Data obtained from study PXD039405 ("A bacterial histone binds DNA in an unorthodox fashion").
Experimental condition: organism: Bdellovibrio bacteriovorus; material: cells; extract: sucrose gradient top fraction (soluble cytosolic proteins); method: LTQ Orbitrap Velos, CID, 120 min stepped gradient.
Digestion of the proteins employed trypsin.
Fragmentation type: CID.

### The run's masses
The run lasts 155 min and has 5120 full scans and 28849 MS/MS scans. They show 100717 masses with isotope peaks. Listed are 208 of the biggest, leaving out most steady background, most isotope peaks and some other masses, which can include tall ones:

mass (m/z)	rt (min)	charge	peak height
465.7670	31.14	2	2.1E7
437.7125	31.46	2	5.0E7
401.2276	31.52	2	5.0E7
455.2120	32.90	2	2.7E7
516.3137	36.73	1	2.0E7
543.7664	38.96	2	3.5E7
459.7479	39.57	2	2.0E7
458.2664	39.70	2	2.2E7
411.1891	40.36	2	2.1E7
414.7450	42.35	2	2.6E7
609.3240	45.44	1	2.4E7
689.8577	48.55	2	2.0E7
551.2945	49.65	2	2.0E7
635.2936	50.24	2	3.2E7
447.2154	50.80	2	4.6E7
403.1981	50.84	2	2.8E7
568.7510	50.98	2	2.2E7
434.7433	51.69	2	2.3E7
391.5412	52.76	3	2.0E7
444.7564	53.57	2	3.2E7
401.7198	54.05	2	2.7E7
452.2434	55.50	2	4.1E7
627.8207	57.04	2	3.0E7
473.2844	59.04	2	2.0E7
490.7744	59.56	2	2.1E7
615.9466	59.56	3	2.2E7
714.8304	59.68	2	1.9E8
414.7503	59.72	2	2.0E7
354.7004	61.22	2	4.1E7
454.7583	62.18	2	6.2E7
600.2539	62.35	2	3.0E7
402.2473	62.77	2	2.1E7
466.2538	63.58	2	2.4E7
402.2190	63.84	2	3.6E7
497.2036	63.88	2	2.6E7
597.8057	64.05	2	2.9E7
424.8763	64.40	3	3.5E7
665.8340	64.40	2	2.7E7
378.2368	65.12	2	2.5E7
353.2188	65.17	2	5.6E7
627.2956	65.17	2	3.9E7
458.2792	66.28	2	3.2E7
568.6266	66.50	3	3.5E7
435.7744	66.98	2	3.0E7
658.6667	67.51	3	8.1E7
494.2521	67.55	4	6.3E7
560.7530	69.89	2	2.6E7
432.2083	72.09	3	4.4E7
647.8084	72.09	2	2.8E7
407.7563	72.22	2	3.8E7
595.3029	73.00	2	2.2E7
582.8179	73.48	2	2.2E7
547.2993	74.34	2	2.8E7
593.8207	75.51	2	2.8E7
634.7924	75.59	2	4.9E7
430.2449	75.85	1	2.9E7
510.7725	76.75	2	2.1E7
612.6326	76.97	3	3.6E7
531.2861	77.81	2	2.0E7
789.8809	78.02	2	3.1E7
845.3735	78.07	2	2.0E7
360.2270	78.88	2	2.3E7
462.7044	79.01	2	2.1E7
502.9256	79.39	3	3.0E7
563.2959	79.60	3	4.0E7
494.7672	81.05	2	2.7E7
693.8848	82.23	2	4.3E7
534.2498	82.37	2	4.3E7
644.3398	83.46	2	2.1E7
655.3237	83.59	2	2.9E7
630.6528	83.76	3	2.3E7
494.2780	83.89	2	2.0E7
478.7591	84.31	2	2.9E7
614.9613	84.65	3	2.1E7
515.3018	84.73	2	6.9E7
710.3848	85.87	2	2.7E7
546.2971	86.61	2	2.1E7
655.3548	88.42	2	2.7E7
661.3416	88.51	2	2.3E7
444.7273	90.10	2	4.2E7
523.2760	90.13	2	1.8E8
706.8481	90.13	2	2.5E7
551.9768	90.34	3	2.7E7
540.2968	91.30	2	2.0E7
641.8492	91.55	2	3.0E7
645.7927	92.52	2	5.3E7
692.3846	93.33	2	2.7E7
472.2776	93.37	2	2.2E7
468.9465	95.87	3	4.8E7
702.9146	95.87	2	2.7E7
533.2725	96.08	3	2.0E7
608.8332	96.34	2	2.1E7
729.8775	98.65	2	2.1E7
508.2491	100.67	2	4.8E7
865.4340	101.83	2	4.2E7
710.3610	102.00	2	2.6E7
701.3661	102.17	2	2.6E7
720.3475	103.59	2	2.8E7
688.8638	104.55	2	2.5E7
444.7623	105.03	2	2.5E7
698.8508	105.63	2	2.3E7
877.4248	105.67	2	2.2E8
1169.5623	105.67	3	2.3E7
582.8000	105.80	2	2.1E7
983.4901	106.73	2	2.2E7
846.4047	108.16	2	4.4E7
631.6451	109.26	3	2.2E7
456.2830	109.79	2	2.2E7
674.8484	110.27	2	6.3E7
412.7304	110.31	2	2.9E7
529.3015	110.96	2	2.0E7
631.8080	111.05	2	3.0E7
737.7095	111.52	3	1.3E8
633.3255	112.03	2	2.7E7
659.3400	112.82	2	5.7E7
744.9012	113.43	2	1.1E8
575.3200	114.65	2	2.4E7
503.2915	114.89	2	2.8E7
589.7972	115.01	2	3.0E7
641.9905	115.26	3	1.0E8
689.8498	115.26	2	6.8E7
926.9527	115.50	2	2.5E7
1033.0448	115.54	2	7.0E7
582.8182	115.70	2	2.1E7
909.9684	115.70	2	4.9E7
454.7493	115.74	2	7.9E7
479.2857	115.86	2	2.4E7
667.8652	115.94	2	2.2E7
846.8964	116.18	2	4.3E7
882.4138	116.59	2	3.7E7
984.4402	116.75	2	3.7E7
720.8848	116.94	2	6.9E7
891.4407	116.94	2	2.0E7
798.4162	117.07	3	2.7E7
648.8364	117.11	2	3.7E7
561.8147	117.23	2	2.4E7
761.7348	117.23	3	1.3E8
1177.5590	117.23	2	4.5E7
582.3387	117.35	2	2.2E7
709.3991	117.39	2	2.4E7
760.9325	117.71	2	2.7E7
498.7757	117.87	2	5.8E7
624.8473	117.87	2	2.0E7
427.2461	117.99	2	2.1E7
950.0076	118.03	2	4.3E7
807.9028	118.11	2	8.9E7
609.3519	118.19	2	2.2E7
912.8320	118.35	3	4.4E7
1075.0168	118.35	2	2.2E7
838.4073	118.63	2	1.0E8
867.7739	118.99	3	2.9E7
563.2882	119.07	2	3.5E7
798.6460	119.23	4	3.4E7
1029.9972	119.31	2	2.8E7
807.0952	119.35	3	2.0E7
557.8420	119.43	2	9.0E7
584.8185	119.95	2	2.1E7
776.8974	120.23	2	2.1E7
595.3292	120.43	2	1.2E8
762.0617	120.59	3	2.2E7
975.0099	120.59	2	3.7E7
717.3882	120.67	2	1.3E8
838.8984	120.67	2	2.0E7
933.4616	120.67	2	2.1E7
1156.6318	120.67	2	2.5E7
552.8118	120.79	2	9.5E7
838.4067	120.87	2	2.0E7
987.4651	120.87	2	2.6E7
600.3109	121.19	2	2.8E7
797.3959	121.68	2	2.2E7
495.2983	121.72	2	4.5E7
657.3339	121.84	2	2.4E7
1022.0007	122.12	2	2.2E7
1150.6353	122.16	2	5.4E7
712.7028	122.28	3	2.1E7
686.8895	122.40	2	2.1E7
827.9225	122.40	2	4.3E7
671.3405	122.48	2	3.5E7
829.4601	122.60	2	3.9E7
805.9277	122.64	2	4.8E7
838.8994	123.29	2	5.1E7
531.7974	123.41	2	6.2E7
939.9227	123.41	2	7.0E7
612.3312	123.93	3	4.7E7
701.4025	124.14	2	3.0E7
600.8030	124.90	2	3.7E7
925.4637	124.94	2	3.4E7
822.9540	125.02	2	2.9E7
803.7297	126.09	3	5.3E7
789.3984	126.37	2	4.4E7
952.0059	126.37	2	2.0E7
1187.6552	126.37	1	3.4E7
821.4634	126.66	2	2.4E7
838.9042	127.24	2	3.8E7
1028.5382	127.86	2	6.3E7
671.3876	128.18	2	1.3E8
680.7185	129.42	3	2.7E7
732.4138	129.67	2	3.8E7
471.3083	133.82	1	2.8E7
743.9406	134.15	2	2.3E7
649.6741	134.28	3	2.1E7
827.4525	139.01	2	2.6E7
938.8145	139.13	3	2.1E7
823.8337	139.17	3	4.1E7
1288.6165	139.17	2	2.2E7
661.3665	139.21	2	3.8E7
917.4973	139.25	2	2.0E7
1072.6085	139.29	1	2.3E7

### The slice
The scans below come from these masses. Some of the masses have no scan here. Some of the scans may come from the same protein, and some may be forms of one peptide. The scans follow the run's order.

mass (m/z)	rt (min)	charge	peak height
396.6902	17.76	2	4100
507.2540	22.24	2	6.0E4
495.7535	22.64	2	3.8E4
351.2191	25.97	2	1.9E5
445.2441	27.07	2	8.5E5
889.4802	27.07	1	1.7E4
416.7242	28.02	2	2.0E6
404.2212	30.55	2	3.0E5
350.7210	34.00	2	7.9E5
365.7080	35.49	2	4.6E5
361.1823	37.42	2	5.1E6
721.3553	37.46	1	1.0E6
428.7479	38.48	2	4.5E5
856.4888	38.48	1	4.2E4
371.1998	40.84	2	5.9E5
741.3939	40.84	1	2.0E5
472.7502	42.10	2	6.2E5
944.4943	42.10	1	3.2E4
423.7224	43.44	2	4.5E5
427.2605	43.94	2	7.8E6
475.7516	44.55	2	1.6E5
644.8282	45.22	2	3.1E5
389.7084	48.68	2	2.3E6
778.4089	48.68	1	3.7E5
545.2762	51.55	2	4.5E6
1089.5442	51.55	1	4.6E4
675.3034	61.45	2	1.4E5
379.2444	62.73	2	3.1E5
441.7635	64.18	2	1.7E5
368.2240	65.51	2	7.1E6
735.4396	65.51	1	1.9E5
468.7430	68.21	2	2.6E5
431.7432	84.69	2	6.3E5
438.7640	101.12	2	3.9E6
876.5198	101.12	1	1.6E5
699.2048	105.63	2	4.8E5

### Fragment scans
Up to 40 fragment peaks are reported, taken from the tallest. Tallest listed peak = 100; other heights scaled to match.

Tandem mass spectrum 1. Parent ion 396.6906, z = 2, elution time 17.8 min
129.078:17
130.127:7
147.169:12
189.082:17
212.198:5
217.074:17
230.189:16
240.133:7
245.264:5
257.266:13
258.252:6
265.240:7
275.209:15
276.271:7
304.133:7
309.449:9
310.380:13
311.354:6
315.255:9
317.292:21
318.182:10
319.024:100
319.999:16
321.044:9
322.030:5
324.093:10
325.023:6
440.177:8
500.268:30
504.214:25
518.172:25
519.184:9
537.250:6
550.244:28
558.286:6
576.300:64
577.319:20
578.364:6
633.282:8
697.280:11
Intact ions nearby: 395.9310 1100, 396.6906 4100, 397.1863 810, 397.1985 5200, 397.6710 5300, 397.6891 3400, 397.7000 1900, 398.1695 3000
Proposed peptides:
1. SEGEDKK (confidence 35%)
Marked peaks: 275.209 is y2; 576.300 is y5; 217.074 is b2; 518.172 is b5; 558.286 is y5-H2O; 189.082 is a2; 519.184 is b5 M+1

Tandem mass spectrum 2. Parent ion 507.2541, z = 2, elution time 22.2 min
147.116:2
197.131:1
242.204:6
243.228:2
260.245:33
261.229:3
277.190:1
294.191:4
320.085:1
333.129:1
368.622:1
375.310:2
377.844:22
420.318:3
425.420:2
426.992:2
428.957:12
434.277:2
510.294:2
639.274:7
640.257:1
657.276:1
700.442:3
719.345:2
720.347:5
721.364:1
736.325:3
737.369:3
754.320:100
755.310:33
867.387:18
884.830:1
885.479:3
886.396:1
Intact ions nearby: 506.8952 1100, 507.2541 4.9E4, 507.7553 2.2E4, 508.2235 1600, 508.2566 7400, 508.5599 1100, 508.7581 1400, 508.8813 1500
Proposed peptides:
1. HRSEEDLK (confidence 98%)
Marked peaks: 147.116 is y1; 720.347 is y6; 639.274 is b5; 754.320 is b6; 867.387 is b7; 736.325 is b6-H2O

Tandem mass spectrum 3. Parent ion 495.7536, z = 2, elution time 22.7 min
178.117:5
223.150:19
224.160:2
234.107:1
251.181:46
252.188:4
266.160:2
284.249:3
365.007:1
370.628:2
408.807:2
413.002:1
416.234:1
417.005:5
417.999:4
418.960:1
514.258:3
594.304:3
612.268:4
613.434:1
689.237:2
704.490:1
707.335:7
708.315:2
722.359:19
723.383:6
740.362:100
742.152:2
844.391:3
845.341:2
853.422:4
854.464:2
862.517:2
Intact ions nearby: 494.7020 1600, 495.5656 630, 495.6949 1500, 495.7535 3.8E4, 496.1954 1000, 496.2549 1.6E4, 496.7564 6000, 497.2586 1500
Proposed peptides:
1. HLPETEHK (confidence 99%)
Marked peaks: 514.258 is y4; 740.362 is y6; 853.422 is y7; 707.335 is b6; 844.391 is b7; 266.160 is y2-H2O; 722.359 is y6-H2O; 223.150 is a2

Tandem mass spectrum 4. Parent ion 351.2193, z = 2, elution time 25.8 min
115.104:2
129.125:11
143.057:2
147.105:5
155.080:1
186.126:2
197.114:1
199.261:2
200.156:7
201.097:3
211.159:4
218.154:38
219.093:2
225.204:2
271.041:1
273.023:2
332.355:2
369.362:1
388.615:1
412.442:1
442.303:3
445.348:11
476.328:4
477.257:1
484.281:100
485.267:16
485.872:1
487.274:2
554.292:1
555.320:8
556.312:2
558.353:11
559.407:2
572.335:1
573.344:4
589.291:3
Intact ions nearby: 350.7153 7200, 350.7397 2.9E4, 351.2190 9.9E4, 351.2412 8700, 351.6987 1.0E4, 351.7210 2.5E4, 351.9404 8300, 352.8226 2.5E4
Proposed peptides:
1. KAGNIAK (confidence 70%)
2. KGNALAK (confidence 10%)
More than one peptide fits the precursor and some of the fragments.
Marked peaks (first sequence): 218.154 is y2; 573.344 is y6; 484.281 is b5; 555.320 is b6; 485.267 is y5-NH3; 556.312 is y6-NH3

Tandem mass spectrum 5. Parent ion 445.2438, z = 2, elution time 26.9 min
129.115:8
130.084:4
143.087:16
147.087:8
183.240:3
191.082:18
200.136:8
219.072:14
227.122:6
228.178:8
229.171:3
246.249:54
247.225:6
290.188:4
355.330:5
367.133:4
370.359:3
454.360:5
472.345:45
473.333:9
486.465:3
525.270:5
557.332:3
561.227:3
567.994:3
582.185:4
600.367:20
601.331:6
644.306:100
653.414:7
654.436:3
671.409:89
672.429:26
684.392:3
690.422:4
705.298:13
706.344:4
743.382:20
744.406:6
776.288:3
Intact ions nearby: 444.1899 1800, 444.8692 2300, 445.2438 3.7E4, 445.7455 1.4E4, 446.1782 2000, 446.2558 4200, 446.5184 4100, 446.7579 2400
Proposed peptides:
1. SMAKPEVK (confidence 98%)
Marked peaks: 600.367 is y5; 671.409 is y6; 219.072 is b2; 644.306 is b6; 743.382 is b7; 130.084 is y1-NH3; 653.414 is y6-H2O; 191.082 is a2; 200.136 is internal AK

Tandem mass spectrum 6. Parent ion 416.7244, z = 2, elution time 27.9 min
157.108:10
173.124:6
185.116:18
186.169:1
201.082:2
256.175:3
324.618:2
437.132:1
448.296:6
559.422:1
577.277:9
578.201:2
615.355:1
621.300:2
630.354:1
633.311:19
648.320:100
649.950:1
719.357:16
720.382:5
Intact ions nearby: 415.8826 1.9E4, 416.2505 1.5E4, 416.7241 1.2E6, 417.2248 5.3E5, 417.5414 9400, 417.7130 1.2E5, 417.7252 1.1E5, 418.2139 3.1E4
Proposed peptides:
1. LAAEATEK (confidence 90%)
Marked peaks: 577.277 is y5; 648.320 is y6; 719.357 is y7; 256.175 is b3

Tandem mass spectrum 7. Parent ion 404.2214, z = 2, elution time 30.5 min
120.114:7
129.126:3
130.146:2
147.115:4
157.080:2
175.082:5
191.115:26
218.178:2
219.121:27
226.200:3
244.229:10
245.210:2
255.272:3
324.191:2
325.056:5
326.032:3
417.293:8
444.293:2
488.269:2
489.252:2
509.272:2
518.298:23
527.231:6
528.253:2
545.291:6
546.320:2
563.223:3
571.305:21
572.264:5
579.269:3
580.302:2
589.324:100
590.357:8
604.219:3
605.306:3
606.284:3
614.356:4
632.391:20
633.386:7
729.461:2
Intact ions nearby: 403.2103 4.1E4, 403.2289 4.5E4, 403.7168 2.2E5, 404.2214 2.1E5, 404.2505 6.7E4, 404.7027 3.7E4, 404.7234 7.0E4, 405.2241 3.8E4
Proposed peptides:
1. AFATAQAK (confidence 90%)
Marked peaks: 147.115 is y1; 518.298 is y5; 589.324 is y6; 219.121 is b2; 571.305 is y6-H2O; 572.264 is b6-H2O; 191.115 is a2

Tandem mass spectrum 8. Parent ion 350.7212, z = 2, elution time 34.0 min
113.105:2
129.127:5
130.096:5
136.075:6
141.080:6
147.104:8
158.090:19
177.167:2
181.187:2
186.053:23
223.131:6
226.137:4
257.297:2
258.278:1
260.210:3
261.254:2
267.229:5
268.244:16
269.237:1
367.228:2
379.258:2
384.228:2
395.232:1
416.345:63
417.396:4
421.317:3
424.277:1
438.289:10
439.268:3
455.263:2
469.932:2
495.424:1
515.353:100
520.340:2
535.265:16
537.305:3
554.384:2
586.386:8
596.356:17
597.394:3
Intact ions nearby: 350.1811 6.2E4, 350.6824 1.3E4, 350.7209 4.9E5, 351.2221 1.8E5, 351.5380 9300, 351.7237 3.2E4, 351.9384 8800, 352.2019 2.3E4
Proposed peptides:
1. NAVVAVK (confidence 95%)
Marked peaks: 515.353 is y5; 586.386 is y6; 384.228 is b4; 455.263 is b5; 537.305 is b6-NH3; 158.090 is a2

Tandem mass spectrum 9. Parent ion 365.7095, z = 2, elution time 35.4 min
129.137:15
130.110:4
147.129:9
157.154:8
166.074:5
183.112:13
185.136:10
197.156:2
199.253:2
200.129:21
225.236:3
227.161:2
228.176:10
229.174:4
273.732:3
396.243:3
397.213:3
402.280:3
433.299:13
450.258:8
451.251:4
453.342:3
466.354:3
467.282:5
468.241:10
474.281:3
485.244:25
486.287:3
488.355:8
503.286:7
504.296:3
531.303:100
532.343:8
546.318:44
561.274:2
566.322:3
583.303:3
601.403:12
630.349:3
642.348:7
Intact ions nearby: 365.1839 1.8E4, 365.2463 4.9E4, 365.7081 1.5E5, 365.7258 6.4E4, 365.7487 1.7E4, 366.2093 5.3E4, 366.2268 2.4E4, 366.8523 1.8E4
Proposed peptides:
1. AQGLDVK (confidence 65%)
Marked peaks: 474.281 is y4; 531.303 is y5; 485.244 is b5; 642.348 is y6-NH3

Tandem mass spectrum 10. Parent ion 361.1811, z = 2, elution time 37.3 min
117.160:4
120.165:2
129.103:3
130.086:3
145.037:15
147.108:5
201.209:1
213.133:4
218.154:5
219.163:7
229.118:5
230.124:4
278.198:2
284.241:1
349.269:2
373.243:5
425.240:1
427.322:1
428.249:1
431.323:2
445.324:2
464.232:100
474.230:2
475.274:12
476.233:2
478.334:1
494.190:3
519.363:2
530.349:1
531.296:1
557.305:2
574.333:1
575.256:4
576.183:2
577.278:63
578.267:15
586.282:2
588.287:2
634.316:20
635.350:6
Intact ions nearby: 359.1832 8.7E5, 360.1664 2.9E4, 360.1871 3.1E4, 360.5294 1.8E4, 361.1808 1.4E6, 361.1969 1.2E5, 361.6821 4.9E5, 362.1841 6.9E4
Proposed peptides:
1. SGIDMAK (confidence 98%)
Marked peaks: 147.108 is y1; 218.154 is y2; 464.232 is y4; 634.316 is y6; 575.256 is b6; 129.103 is y1-H2O; 130.086 is y1-NH3; 229.118 is internal ID

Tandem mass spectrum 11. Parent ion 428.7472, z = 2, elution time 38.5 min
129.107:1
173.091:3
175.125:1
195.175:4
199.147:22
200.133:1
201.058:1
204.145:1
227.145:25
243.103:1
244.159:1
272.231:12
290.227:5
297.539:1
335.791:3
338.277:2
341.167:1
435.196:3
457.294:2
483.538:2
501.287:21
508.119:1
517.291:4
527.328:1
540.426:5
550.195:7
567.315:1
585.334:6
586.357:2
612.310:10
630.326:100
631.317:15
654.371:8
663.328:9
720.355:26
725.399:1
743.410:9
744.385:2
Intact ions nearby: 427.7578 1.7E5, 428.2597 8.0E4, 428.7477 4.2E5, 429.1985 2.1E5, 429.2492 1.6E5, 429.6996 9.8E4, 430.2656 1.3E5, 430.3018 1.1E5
Proposed peptides:
1. ILETQPR (confidence 99%)
Marked peaks: 175.125 is y1; 501.287 is y4; 630.326 is y5; 743.410 is y6; 585.334 is b5; 612.310 is y5-H2O; 725.399 is y6-H2O; 567.315 is b5-H2O

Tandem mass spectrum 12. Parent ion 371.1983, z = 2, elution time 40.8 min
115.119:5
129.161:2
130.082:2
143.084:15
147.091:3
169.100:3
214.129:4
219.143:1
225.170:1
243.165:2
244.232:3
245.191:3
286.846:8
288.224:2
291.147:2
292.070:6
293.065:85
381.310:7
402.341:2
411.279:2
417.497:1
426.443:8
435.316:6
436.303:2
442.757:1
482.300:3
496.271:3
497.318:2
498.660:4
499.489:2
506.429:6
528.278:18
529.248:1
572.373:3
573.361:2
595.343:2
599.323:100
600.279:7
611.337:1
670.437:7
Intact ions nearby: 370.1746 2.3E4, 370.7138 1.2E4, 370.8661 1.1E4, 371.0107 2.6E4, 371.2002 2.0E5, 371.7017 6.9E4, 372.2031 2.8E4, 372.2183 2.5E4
Proposed peptides:
1. AAAFYAK (confidence 85%)
Marked peaks: 528.278 is y4; 599.323 is y5; 143.084 is b2; 130.082 is y1-NH3

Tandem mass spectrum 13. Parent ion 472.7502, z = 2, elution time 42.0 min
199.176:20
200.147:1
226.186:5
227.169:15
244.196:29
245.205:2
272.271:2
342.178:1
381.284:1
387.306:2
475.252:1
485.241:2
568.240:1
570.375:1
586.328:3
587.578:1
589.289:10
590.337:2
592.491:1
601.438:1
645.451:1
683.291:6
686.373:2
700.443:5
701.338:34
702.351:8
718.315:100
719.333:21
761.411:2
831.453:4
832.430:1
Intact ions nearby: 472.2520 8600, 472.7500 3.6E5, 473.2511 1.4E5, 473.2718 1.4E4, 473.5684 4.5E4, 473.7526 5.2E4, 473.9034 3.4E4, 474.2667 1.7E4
Proposed peptides:
1. LIEETDPK (confidence 95%)
Marked peaks: 589.289 is y5; 718.315 is y6; 227.169 is b2; 586.328 is b5; 701.338 is b6; 342.178 is y3-NH3; 199.176 is a2; 702.351 is b6 M+1

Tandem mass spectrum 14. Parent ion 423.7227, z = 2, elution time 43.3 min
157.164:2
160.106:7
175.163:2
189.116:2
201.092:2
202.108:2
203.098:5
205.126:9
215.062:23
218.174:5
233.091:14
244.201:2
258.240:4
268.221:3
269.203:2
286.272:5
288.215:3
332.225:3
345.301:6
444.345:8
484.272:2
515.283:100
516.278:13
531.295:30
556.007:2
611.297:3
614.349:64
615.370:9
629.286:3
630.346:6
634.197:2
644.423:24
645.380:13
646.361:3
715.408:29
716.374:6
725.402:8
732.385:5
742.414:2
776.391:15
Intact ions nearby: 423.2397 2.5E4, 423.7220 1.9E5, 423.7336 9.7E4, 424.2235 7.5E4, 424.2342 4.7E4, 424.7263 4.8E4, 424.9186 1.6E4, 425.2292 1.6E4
Proposed peptides:
1. MTVPAEAK (confidence 95%)
Marked peaks: 515.283 is y5; 614.349 is y6; 715.408 is y7; 233.091 is b2; 629.286 is b6; 611.297 is b6-H2O; 516.278 is y5 M+1

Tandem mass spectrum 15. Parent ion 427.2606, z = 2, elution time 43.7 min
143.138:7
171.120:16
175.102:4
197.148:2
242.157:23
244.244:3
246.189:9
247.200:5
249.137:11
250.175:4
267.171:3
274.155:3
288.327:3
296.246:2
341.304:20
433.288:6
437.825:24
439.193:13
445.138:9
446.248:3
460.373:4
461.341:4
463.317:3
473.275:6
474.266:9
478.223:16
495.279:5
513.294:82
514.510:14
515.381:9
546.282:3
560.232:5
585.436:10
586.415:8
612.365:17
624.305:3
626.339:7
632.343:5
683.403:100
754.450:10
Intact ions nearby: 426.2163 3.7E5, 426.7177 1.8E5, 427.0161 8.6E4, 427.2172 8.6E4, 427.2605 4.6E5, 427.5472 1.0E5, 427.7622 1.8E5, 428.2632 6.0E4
Proposed peptides:
1. VAAVPTAPK (confidence 99%)
Marked peaks: 513.294 is y5; 612.365 is y6; 683.403 is y7; 754.450 is y8; 171.120 is b2; 242.157 is b3; 495.279 is y5-H2O

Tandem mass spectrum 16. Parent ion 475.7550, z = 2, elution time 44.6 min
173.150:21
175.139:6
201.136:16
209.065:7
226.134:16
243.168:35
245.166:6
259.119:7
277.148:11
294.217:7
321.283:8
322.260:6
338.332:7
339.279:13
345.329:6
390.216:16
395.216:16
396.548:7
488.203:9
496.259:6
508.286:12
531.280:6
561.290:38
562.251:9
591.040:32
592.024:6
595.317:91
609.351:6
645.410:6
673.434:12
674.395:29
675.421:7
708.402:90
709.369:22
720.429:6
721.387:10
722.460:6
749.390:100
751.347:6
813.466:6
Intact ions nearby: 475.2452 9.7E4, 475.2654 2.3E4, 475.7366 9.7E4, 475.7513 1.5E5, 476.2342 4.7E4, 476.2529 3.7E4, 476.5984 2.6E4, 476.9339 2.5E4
Proposed peptides:
1. NQISLTM[+15.9949]K (confidence 70%)
Marked peaks: 508.286 is y4; 595.317 is y5; 708.402 is y6

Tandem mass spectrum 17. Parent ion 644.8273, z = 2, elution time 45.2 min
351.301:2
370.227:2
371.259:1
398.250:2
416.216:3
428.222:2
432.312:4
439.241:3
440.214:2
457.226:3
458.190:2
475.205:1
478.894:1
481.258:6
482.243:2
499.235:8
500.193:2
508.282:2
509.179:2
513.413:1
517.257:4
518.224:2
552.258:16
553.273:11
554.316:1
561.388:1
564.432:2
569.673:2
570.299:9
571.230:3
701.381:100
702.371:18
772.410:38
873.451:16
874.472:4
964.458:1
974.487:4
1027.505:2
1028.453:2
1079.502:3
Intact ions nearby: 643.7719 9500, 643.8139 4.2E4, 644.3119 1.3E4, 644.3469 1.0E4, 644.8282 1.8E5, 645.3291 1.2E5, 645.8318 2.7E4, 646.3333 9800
Proposed peptides:
1. LSNTTAPGDAVSR (confidence 90%)
Marked peaks: 701.381 is y7; 772.410 is y8; 873.451 is y9; 974.487 is y10; 416.216 is b4; 517.257 is b5; 1027.505 is b11; 428.222 is y9-H2O^2; 499.235 is b5-H2O; 570.299 is b6-H2O; 440.214 is internal PGDAV

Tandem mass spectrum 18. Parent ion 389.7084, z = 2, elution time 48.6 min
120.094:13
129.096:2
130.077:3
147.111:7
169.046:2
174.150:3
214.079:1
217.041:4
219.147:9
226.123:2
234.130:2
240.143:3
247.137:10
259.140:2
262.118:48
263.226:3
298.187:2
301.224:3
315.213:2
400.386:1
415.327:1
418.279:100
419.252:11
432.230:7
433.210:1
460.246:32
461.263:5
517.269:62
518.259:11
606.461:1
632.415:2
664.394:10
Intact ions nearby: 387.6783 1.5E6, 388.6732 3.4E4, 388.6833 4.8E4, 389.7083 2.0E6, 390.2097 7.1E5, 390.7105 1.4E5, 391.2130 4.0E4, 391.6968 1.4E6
Proposed peptides:
1. GGFVVGDK (confidence 98%)
Marked peaks: 147.111 is y1; 262.118 is b3; 460.246 is b5; 517.269 is b6; 234.130 is a3

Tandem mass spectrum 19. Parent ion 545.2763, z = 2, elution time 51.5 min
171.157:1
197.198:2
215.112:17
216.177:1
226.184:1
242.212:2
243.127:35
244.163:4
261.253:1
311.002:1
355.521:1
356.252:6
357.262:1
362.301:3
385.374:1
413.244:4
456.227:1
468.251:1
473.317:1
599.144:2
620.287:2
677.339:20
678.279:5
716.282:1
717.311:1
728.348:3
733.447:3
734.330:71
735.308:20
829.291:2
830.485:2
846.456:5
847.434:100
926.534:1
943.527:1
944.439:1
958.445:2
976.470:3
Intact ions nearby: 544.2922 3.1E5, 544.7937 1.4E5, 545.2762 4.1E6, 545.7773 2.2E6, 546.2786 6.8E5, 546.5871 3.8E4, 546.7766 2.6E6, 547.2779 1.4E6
Proposed peptides:
1. LEIGGEETNK (confidence 99%)
Marked peaks: 620.287 is y5; 734.330 is y7; 847.434 is y8; 976.470 is y9; 243.127 is b2; 413.244 is b4; 728.348 is b7; 717.311 is y7-NH3; 958.445 is y9-H2O

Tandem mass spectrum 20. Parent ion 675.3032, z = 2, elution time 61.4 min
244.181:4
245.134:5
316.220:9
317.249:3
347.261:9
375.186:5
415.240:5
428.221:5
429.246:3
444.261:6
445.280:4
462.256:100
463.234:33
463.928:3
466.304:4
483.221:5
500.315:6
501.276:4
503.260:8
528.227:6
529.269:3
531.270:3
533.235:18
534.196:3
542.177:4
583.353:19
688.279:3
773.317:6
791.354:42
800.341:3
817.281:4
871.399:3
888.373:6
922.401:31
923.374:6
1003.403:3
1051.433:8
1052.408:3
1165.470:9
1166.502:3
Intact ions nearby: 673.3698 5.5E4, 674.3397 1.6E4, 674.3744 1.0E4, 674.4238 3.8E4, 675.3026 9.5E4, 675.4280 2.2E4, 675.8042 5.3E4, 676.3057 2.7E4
Proposed peptides:
1. ALNEMEEADTAR (confidence 99%)
Marked peaks: 791.354 is y7; 922.401 is y8; 1051.433 is y9; 1165.470 is y10; 428.221 is b4; 688.279 is b6; 888.373 is b8; 1003.403 is b9

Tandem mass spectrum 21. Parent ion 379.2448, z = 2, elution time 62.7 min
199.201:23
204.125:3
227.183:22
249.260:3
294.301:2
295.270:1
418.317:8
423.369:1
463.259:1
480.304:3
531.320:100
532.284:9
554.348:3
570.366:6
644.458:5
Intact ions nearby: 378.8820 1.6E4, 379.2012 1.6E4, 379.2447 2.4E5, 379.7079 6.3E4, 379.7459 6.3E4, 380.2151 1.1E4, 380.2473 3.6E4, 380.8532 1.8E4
Proposed peptides:
1. IIIVDGK (confidence 80%)
2. LILVDGK (confidence 5%)
3. LLLVDGK (confidence 5%)
Leucine and isoleucine cannot be told apart here.
Marked peaks (first sequence): 531.320 is y5; 227.183 is b2; 554.348 is b5

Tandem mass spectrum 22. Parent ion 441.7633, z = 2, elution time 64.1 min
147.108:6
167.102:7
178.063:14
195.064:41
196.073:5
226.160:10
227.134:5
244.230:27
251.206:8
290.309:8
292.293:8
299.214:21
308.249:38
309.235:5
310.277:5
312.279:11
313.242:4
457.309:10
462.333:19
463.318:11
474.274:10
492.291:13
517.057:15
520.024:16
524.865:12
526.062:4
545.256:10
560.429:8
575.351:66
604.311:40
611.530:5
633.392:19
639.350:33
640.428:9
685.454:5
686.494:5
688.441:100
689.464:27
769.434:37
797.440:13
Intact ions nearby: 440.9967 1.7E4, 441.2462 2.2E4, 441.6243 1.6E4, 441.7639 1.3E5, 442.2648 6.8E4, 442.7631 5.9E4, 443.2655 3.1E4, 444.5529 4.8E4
Proposed peptides:
1. GHLLAFPK (confidence 99%)
Marked peaks: 147.108 is y1; 575.351 is y5; 688.441 is y6; 492.291 is b5; 639.350 is b6; 227.134 is y2-NH3; 474.274 is b5-H2O

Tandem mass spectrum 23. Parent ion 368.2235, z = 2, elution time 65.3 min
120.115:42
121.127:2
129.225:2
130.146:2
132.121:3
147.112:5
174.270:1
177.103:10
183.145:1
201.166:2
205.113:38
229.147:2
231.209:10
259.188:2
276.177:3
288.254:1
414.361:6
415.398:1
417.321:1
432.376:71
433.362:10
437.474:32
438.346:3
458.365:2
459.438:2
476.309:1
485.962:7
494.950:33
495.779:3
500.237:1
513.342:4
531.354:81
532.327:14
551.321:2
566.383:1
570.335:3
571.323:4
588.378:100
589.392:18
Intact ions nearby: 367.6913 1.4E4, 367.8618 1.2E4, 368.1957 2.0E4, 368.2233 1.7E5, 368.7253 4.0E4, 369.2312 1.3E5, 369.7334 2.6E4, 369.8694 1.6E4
Proposed peptides:
1. FGVATLK (confidence 95%)
Marked peaks: 147.112 is y1; 531.354 is y5; 588.378 is y6; 513.342 is y5-H2O; 571.323 is b6-H2O; 177.103 is a2; 276.177 is a3

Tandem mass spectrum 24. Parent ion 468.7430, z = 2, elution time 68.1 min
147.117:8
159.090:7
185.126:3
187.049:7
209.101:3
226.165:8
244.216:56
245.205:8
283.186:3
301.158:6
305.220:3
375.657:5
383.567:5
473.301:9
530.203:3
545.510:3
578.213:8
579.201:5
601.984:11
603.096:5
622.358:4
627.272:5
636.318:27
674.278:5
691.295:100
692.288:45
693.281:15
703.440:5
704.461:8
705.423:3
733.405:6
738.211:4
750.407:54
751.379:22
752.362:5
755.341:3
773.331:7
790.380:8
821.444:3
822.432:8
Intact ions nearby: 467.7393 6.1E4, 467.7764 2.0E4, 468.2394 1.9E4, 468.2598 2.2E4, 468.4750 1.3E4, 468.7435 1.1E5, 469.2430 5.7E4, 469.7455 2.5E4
Proposed peptides:
1. N[+0.9840]ANYNIVK (confidence 60%)
2. NAN[+0.9840]YNIVK (confidence 35%)
The doubt is over which residue is modified.
Marked peaks (first sequence): 473.301 is y4; 750.407 is y6; 821.444 is y7; 578.213 is b5; 691.295 is b6; 790.380 is b7; 674.278 is b6-NH3; 773.331 is b7-NH3; 692.288 is b6 M+1; 693.281 is b6 M+2

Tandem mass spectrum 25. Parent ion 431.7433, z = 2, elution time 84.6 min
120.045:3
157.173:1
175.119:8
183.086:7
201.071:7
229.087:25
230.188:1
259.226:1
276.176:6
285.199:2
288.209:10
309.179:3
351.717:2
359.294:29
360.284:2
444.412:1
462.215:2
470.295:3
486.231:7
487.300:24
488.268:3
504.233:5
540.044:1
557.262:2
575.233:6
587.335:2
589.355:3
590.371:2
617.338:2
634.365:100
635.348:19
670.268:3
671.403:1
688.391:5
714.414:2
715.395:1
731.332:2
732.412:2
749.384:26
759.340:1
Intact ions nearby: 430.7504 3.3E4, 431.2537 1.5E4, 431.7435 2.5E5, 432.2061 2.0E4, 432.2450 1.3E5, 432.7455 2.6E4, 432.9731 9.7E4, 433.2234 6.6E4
Proposed peptides:
1. IDFQAIR (confidence 99%)
Marked peaks: 175.119 is y1; 288.209 is y2; 487.300 is y4; 634.365 is y5; 749.384 is y6; 504.233 is b4; 688.391 is b6; 617.338 is y5-NH3; 309.179 is y5-NH3^2; 486.231 is b4-H2O; 557.262 is b5-H2O

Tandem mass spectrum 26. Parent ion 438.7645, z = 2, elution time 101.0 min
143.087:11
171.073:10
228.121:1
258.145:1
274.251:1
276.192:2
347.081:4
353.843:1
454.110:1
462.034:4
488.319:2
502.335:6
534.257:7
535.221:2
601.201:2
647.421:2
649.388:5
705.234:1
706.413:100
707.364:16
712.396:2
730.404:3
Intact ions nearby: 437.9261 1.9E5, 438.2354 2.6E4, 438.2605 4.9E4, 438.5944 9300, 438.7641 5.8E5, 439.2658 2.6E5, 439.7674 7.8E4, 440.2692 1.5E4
Proposed peptides:
1. GIGFLIEK (confidence 99%)
Marked peaks: 502.335 is y4; 649.388 is y5; 706.413 is y6; 730.404 is b7; 258.145 is y2-H2O; 712.396 is b7-H2O

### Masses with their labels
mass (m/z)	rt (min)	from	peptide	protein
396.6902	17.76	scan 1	SEGEDKK (only a guess)	Uncharacterized protein (Q6MLF3), if the peptide is right
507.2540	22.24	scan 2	HRSEEDLK	Activator of Hsp90 ATPase homologue 1/2-like C-terminal domain-containing protein (Q6MH84)
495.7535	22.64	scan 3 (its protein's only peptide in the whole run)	HLPETEHK	Putative permease (Q6MM08) (rests on one peptide)
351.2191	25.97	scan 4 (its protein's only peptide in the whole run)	KAGNIAK (uncertain)	HTH cro/C1-type domain-containing protein (A0A150WSZ9), if the peptide is right (rests on one peptide)
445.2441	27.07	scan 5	SMAKPEVK	pstS
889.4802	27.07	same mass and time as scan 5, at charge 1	SMAKPEVK	pstS
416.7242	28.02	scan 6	LAAEATEK	rplI
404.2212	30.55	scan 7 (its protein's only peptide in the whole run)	AFATAQAK	Putative glycosyl transferase (Q6MM99) (rests on one peptide)
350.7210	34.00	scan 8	NAVVAVK	FecR protein domain-containing protein (Q6MKI5)
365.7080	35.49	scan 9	AQGLDVK (uncertain)	nrtA, if the peptide is right
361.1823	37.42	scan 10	SGIDMAK	rplR
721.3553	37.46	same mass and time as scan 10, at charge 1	SGIDMAK	rplR
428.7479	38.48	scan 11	ILETQPR	capG
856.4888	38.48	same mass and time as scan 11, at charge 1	ILETQPR	capG
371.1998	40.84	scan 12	AAAFYAK	PhnB-like domain-containing protein (Q6MLW9)
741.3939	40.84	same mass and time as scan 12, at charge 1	AAAFYAK	PhnB-like domain-containing protein (Q6MLW9)
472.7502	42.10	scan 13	LIEETDPK	ppsA
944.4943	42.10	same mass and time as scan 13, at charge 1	LIEETDPK	ppsA
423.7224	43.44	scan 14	MTVPAEAK	rffA
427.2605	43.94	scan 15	VAAVPTAPK	Putative exported protein (Q6MIR2)
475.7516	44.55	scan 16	NQISLTM[+15.9949]K (uncertain)	S1 motif domain-containing protein (Q6MPA5), if the peptide is right
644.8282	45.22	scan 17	LSNTTAPGDAVSR	Transglycosylase SLT domain-containing protein (Q6MM18)
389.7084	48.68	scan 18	GGFVVGDK	Putative exported protein (Q6MIR2)
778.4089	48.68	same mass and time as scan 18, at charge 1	GGFVVGDK	Putative exported protein (Q6MIR2)
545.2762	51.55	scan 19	LEIGGEETNK	Porin (Q6MQK7)
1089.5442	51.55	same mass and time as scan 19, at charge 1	LEIGGEETNK	Porin (Q6MQK7)
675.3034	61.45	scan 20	ALNEMEEADTAR	mltE
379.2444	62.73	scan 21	IIIVDGK (I or L uncertain)	2Fe-2S ferredoxin-type domain-containing protein (Q6MQT8)
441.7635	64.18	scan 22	GHLLAFPK	fabH
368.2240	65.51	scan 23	FGVATLK	sucC
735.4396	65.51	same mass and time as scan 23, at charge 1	FGVATLK	sucC
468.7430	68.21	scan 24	N[+0.9840]ANYNIVK (site uncertain)	msrA
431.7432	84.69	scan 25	IDFQAIR	sufB
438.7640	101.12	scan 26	GIGFLIEK	pgk
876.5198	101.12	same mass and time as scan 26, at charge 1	GIGFLIEK	pgk
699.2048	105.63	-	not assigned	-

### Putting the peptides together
- Scans 15 and 18: 2 peptides of Putative exported protein (Bd3088, Q6MIR2). These scans cover residues 174-181 and 192-200 of its 201 residues.